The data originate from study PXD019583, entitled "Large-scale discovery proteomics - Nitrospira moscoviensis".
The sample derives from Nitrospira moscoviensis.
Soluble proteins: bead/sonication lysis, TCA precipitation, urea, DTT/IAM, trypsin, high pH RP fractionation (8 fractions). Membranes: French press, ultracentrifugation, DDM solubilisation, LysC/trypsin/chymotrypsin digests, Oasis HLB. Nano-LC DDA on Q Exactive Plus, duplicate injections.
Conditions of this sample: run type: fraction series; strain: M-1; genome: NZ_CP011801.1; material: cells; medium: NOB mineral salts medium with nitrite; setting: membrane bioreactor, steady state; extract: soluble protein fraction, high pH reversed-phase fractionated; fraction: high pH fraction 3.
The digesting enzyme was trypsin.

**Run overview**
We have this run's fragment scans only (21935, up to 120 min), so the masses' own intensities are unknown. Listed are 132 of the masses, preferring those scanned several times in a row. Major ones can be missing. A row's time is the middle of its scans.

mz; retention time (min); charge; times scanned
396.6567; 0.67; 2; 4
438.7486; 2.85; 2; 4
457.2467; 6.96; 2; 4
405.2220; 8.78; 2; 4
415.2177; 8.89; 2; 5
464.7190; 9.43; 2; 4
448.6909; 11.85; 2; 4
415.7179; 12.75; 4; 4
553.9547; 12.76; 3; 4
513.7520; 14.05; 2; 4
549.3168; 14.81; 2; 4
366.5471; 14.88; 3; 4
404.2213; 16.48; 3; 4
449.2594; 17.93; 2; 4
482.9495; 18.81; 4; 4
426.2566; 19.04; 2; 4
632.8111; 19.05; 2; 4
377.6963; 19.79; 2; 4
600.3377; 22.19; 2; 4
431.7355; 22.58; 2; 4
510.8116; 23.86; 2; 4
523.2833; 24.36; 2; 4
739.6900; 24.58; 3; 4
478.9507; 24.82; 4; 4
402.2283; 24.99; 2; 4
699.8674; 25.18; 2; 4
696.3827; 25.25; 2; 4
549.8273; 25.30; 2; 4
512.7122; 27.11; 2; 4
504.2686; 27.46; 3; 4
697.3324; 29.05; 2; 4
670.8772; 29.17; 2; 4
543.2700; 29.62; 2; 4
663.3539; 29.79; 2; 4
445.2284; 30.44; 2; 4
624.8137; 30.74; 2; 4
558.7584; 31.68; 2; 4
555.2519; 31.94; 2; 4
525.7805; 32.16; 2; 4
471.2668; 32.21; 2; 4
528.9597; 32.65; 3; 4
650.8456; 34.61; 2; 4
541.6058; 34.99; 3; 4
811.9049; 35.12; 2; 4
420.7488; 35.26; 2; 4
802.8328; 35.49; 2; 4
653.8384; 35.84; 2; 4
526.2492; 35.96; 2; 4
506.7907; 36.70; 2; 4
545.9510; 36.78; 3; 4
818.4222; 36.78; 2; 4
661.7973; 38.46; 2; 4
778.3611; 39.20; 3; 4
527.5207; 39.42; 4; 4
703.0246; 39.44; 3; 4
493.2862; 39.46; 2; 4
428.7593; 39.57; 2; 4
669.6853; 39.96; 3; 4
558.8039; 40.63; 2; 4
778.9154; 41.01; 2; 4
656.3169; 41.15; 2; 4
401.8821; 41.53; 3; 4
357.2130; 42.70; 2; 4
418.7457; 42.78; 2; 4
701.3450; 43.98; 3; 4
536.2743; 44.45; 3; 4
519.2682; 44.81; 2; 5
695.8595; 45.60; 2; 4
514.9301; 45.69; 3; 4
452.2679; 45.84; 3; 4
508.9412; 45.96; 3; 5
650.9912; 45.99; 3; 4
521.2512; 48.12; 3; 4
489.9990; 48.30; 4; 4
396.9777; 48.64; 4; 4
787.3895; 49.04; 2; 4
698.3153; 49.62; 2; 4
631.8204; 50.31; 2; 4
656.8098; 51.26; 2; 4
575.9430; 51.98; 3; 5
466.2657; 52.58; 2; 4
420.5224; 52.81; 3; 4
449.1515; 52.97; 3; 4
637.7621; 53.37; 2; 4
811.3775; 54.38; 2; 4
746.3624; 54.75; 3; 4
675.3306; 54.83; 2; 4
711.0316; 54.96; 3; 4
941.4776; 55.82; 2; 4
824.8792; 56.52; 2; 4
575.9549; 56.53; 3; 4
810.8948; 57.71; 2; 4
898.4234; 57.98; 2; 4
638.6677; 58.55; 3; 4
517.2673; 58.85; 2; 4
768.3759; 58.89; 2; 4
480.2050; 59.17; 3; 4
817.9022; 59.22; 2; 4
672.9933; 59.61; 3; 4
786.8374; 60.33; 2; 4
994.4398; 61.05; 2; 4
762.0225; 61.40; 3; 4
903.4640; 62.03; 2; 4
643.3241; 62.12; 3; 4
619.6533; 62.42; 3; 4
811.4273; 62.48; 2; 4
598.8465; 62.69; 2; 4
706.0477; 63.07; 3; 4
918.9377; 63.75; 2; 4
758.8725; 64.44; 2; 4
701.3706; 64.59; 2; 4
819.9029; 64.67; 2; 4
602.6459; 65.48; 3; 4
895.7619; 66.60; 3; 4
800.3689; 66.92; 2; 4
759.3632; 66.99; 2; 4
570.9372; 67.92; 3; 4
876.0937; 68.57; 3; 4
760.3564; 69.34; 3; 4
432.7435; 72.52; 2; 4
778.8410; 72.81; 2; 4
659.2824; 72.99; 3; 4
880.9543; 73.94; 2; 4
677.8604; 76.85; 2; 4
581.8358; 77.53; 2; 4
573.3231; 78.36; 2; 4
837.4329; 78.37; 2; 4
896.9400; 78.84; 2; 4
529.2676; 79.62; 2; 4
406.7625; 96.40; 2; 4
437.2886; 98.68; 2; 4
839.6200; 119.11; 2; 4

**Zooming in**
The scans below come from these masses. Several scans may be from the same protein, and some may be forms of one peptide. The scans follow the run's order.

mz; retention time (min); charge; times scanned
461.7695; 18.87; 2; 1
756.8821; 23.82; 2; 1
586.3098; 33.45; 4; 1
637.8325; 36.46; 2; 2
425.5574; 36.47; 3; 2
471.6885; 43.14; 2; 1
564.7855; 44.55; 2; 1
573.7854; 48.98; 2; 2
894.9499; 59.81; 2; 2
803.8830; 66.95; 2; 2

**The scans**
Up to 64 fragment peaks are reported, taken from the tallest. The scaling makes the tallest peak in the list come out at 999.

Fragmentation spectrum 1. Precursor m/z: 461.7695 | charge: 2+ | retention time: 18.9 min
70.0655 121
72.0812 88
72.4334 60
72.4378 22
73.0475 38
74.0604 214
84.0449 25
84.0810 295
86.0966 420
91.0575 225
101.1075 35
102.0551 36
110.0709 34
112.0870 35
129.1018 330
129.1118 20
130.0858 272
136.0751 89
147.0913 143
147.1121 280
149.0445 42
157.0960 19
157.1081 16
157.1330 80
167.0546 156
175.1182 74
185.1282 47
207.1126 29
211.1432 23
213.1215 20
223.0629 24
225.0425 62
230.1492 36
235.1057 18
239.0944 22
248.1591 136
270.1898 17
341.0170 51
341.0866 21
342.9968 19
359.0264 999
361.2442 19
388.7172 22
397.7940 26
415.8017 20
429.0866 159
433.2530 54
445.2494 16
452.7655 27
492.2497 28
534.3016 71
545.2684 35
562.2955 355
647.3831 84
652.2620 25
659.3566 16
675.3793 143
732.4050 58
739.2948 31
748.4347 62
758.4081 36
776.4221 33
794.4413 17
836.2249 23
ID: RLYELTK
P(correct): 98%
Source protein: Acetolactate synthase (ilvI, A0A0K2G8J7)
Annotated peaks: T immonium (74.0604) | E-H2O immonium (84.0449) | K-NH3 immonium (84.0810) | L/I immonium (86.0966) | K immonium (101.1075) | E immonium (102.0551) | R-NH3 immonium (112.0870) | y1-H2O (129.1018) | a1 (129.1118) | y1-NH3 (130.0858) | Y immonium (136.0751) | y1 (147.1121) | y2-H2O (230.1492) | y2 (248.1591) | b2 (270.1898) | y3 (361.2442) | b6(2+) (388.7172) | b3 (433.2530) | parent-H2O(2+) (452.7655) | a4 (534.3016) | b4-NH3 (545.2684) | b4 (562.2955) | a5 (647.3831) | b5 (675.3793) | a6 (748.4347) | b6-H2O (758.4081) | b6 (776.4221)

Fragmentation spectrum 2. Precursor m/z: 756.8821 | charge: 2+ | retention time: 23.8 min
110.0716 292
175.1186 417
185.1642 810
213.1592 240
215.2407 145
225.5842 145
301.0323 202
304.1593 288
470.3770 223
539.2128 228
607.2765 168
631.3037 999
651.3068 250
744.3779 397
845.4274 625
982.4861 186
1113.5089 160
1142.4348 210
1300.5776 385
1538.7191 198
ID: LVSSSGHTIPTEER
P(correct): 99%
Source protein: Spermidine/putrescine import ATP-binding protein PotA (potA, A0A0K2G9S3)
Annotated peaks: H immonium (110.0716) | y1 (175.1186) | a2 (185.1642) | b2 (213.1592) | y2 (304.1593) | y5 (631.3037) | y6 (744.3779) | y7 (845.4274) | y8 (982.4861) | y12 (1300.5776)

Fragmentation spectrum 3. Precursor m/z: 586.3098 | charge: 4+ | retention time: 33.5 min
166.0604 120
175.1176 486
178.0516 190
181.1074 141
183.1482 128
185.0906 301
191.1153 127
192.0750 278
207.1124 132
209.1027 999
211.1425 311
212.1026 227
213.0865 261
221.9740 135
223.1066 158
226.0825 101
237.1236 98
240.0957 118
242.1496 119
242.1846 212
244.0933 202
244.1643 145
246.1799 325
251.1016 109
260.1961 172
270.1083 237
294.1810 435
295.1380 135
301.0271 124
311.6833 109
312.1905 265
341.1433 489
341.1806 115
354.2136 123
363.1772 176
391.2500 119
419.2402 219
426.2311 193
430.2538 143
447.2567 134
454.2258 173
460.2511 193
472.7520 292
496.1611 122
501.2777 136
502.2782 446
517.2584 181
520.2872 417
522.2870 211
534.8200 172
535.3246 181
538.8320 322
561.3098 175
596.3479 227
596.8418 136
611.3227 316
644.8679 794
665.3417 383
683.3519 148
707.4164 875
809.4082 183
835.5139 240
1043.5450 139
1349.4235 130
ID: AHPLTYQQDPDGAIKPQHVVK
P(correct): 99%
Source protein: Acetolactate synthase (ilvI, A0A0K2G8J7)
Annotated peaks: a2 (181.1074) | b2 (209.1027) | int GAI (242.1496) | int DGA (244.0933) | y2 (246.1799) | int PDG (270.1083) | int PLT-H2O (294.1810) | int PLT (312.1905) | int QDP (341.1433) | y6(2+) (354.2136) | int PQH (363.1772) | b4 (419.2402) | y12(3+) (430.2538) | int PDGAI (454.2258) | b5-H2O (502.2782) | b5 (520.2872) | y10(2+) (538.8320) | int PQHVV (561.3098) | y11(2+) (596.3479) | y12(2+) (644.8679) | b6-H2O (665.3417) | b6 (683.3519) | y6 (707.4164) | b15-H2O(2+) (809.4082) | y7 (835.5139)

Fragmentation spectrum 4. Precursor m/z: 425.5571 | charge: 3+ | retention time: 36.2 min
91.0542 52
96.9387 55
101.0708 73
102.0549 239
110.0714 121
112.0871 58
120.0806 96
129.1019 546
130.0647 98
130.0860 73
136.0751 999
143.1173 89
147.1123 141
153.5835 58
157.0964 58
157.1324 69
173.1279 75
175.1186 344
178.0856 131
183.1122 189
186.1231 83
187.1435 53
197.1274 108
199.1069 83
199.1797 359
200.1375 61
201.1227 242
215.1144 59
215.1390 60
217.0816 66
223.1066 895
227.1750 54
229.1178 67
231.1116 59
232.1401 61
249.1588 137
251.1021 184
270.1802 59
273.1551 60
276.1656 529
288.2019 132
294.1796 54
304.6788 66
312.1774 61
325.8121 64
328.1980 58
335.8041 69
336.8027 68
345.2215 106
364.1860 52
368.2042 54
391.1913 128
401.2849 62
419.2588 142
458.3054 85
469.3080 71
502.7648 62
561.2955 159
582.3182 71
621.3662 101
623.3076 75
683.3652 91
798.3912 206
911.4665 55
ID: SYLLDTYSGKK
P(correct): 99%
Source protein: Peptidase U62 (pmbA, A0A0K2GA68)
Annotated peaks: y1-H2O (129.1019) | y1-NH3 (130.0860) | Y immonium (136.0751) | y1 (147.1123) | a2 (223.1066) | b2 (251.1021) | int SGK (273.1551) | b3 (364.1860) | y7-NH3(2+) (391.1913) | y4 (419.2588) | y5 (582.3182) | y6 (683.3652) | y7 (798.3912) | y8 (911.4665)

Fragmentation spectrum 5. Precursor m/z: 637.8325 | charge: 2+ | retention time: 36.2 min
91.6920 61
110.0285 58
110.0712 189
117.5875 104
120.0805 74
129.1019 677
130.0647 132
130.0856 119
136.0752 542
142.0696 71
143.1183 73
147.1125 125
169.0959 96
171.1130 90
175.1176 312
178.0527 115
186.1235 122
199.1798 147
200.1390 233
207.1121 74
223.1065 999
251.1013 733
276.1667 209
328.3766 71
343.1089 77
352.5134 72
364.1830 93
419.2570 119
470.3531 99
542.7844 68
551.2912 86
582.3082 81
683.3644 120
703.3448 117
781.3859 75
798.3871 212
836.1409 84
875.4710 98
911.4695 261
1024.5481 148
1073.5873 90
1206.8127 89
Same neutral mass as scan 4, in a different charge state and at about the same time. Shared peaks include scan 4's b2, b3, y1, y4, y5, y6, y7 and y8.
ID: SYLLDTYSGKK
P(correct): 99%
Source protein: Peptidase U62 (pmbA, A0A0K2GA68)
Annotated peaks: y1-H2O (129.1019) | y1-NH3 (130.0856) | Y immonium (136.0752) | y1 (147.1125) | int GK (186.1235) | a2 (223.1065) | b2 (251.1013) | b3 (364.1830) | y4 (419.2570) | y5 (582.3082) | y6 (683.3644) | y7 (798.3871) | y8 (911.4695) | y9 (1024.5481)

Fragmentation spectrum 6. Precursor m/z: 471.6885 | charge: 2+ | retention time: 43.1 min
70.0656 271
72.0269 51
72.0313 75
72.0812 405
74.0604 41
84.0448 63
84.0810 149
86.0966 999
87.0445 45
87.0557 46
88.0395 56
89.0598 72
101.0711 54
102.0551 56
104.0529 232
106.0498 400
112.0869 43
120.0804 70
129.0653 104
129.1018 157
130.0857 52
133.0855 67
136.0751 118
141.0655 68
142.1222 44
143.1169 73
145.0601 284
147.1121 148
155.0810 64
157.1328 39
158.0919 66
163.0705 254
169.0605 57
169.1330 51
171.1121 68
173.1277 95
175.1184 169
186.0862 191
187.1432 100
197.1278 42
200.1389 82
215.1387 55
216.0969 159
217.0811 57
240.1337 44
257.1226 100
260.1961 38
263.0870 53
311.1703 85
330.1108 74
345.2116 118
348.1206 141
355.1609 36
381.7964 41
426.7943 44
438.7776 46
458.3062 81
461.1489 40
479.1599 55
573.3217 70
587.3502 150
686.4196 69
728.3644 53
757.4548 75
ID: MSEMMVAGS
P(correct): 98%
Source protein: Peptidase U62 (pmbA, A0A0K2GA68)
Annotated peaks: V immonium (72.0812) | E-H2O immonium (84.0448) | y1-H2O (88.0395) | E immonium (102.0551) | M immonium (104.0529) | y1 (106.0498) | y2-H2O (145.0601) | y2 (163.0705) | y3-H2O (216.0969) | b3-H2O (330.1108) | b3 (348.1206) | b4-H2O (461.1489) | b4 (479.1599)

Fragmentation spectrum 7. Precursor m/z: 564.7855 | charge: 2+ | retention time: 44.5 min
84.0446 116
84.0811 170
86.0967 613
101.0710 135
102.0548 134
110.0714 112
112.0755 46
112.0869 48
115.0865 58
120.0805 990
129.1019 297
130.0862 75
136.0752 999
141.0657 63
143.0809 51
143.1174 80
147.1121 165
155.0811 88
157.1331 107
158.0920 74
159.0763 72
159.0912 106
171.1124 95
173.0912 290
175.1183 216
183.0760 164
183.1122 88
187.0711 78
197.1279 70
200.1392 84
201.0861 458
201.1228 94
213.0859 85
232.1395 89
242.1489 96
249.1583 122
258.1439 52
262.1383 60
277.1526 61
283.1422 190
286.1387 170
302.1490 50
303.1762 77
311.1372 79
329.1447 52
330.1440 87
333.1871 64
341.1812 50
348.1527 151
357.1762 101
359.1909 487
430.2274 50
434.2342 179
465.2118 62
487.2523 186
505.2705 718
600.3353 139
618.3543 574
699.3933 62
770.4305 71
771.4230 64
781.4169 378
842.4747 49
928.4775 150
ID: EAFYIATTGR
P(correct): 99%
Source protein: Acetolactate synthase (ilvI, A0A0K2G8J7)
Annotated peaks: E-H2O immonium (84.0446) | L/I immonium (86.0967) | a1 (102.0548) | R-NH3 immonium (112.0869) | F immonium (120.0805) | Y immonium (136.0752) | int TG-H2O (141.0657) | y1-NH3 (158.0920) | int TG (159.0763) | a2 (173.0912) | y1 (175.1183) | b2-H2O (183.0760) | b2 (201.0861) | y2 (232.1395) | int YI-CO (249.1583) | int YI (277.1526) | int FY-CO (283.1422) | int FY (311.1372) | b3-H2O (330.1440) | y3 (333.1871) | b3 (348.1527) | y4 (434.2342) | y5 (505.2705) | y6 (618.3543) | y7 (781.4169) | y8 (928.4775)

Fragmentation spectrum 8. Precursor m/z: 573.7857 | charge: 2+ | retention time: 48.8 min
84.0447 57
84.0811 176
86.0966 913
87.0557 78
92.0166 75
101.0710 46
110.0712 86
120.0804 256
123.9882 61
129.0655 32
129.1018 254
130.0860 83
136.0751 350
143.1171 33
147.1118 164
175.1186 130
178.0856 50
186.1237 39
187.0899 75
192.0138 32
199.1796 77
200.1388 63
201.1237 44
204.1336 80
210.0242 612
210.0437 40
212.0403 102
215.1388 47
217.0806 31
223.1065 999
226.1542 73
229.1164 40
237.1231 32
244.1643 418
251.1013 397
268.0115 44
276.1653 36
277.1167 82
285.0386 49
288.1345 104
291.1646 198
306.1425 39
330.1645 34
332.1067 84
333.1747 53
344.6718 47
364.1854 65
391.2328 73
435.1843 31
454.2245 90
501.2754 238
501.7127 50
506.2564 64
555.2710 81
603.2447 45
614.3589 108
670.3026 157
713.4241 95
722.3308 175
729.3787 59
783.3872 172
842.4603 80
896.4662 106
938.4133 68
Compared with scan 4, the neutral mass is about 128.09 Da lighter. Recurring here: that scan's b2, b3 and y1. Shifted by that mass: that scan's y4 to 291.1646 (y3 here), y5 to 454.2245 (y4 here), y6 to 555.2710 (y5 here), y7 to 670.3026 (y6 here), y8 to 783.3872 (y7 here).
ID: SYLLDTYSGK
P(correct): 99%
Source protein: Peptidase U62 (pmbA, A0A0K2GA68)
Annotated peaks: K-NH3 immonium (84.0811) | L/I immonium (86.0966) | y1-H2O (129.1018) | y1-NH3 (130.0860) | Y immonium (136.0751) | y1 (147.1118) | y2-H2O (186.1237) | int LD-CO (201.1237) | y2 (204.1336) | int DT (217.0806) | a2 (223.1065) | int LD (229.1164) | b2 (251.1013) | y3 (291.1646) | int LDT (330.1645) | b3 (364.1854) | y4 (454.2245) | y5 (555.2710) | y6 (670.3026) | y7 (783.3872) | y8 (896.4662)

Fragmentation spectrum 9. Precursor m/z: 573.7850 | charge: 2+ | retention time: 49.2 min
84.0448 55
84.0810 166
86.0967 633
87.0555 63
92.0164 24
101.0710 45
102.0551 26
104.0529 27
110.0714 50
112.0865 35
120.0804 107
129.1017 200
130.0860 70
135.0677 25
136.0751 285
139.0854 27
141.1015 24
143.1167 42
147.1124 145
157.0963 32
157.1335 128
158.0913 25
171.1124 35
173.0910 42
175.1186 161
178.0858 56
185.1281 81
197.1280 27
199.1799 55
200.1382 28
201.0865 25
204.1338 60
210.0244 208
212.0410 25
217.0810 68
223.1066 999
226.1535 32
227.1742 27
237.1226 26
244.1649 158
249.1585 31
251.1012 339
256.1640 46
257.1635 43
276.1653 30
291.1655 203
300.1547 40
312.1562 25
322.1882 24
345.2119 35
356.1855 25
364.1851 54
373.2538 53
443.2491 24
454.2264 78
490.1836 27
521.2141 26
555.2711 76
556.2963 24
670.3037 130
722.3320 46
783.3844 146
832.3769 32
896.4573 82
The same precursor as scan 8 and at about the same time. Recurring here: scan 8's y1, y2, y3, y4, y5, y6, y7 and y8.
ID: SYLLDTYSGK
P(correct): 99%
Source protein: Peptidase U62 (pmbA, A0A0K2GA68)
Annotated peaks: K-NH3 immonium (84.0810) | L/I immonium (86.0967) | y1-H2O (129.1017) | y1-NH3 (130.0860) | Y immonium (136.0751) | y1 (147.1124) | int LL-CO (199.1799) | y2 (204.1338) | int DT (217.0810) | a2 (223.1066) | int LL (227.1742) | b2 (251.1012) | y3 (291.1655) | b3 (364.1851) | int LLDT (443.2491) | y4 (454.2264) | y5 (555.2711) | y6 (670.3037) | y7 (783.3844) | y8 (896.4573)

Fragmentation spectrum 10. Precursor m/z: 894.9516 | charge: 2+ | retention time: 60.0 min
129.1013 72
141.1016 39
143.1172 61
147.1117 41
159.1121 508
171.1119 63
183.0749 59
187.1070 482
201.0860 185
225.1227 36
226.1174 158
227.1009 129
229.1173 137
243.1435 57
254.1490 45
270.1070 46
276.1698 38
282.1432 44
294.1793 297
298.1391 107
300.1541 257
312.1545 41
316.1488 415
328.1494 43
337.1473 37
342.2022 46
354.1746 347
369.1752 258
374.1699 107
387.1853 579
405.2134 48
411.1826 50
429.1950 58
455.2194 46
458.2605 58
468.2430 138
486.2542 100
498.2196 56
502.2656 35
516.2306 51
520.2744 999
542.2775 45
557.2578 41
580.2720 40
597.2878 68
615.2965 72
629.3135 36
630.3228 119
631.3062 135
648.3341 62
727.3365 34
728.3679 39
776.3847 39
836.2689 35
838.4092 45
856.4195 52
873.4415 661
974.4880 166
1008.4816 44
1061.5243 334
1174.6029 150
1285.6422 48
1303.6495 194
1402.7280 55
ID: SVEAVELSTPQQPEFK
P(correct): 99%
Source protein: Antitoxin SocA-like Panacea domain-containing protein (NITMOv2_0917, A0A0K2G8Q2)
Annotated peaks: y1-H2O (129.1013) | int AV-CO (143.1172) | y1 (147.1117) | a2 (159.1121) | int AV (171.1119) | int EA-H2O (183.0749) | b2 (187.1070) | int EA (201.0860) | int PQ (226.1174) | int PE (227.1009) | int VE (229.1173) | y2-H2O (276.1698) | int VEA-H2O (282.1432) | y2 (294.1793) | b3-H2O (298.1391) | int VEA (300.1541) | b3 (316.1488) | int VEL (342.2022) | int PQQ (354.1746) | b4-H2O (369.1752) | int PEF (374.1699) | b4 (387.1853) | y3-H2O (405.2134) | int EAVE (429.1950) | int TPQQ (455.2194) | a5 (458.2605) | b5-H2O (468.2430) | b5 (486.2542) | y4-H2O (502.2656) | y4 (520.2744) | int PQQPE (580.2720) | b6-H2O (597.2878) | b6 (615.2965) | y5-H2O (630.3228) | y5-NH3 (631.3062) | y5 (648.3341) | int PQQPEF (727.3365) | y13-H2O(2+) (728.3679) | y6 (776.3847) | y7-NH3 (856.4195) | y7 (873.4415) | y8 (974.4880) | y9 (1061.5243) | y10 (1174.6029) | y11-H2O (1285.6422) | y11 (1303.6495) | y12 (1402.7280)

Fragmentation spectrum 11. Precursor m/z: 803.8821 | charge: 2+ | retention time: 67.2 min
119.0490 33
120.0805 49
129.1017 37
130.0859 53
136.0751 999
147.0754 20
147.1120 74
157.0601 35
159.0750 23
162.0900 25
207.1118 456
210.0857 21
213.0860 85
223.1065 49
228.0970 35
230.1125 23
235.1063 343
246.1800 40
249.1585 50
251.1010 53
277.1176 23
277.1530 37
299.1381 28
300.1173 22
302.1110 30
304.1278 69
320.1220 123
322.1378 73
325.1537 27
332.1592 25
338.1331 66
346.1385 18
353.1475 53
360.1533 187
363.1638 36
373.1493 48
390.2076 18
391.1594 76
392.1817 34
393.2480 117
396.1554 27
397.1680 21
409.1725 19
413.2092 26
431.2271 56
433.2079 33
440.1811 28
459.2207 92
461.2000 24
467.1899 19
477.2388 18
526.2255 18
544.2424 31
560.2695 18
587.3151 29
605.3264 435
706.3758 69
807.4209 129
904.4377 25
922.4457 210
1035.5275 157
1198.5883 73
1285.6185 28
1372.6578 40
ID: YASSYLDTTPDFVK
P(correct): 99%
Source protein: Acetolactate synthase (ilvI, A0A0K2G8J7)
Annotated peaks: F immonium (120.0805) | y1-H2O (129.1017) | y1-NH3 (130.0859) | Y immonium (136.0751) | y1 (147.1120) | int AS (159.0750) | a2 (207.1118) | int PD (213.0860) | int SY-CO (223.1065) | b2 (235.1063) | y2 (246.1800) | int YL-CO (249.1585) | int SY (251.1010) | int YL (277.1530) | b3-H2O (304.1278) | int SSY-H2O (320.1220) | b3 (322.1378) | int SSY (338.1331) | int PDF (360.1533) | b4-H2O (391.1594) | int YLD (392.1817) | y3 (393.2480) | b4 (409.1725) | int PDFV (459.2207) | int TPDF (461.2000) | y5-H2O (587.3151) | y5 (605.3264) | y6 (706.3758) | y7 (807.4209) | y8-H2O (904.4377) | y8 (922.4457) | y9 (1035.5275) | y10 (1198.5883) | y11 (1285.6185) | y12 (1372.6578)

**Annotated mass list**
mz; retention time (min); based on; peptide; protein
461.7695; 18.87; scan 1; RLYELTK; ilvI
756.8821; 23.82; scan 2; LVSSSGHTIPTEER; potA
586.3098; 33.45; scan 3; AHPLTYQQDPDGAIKPQHVVK; ilvI
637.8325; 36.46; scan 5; SYLLDTYSGKK; pmbA
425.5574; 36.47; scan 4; SYLLDTYSGKK; pmbA
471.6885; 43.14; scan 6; MSEMMVAGS; pmbA
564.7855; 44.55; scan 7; EAFYIATTGR; ilvI
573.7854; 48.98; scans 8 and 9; SYLLDTYSGK; pmbA
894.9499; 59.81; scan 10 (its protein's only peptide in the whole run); SVEAVELSTPQQPEFK; Antitoxin SocA-like Panacea domain-containing protein (A0A0K2G8Q2) (rests on one peptide)
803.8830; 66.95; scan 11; YASSYLDTTPDFVK; ilvI

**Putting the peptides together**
- Scans 1, 3, 7 and 11: 4 peptides of Acetolactate synthase (ilvI, A0A0K2G8J7). These scans cover residues 143-152, 357-384 and 492-505 of its 591 residues.
- Scans 4, 5, 6, 8 and 9: 3 peptides of Peptidase U62 (pmbA, A0A0K2GA68). These scans cover residues 328-338 and 453-461 of its 461 residues.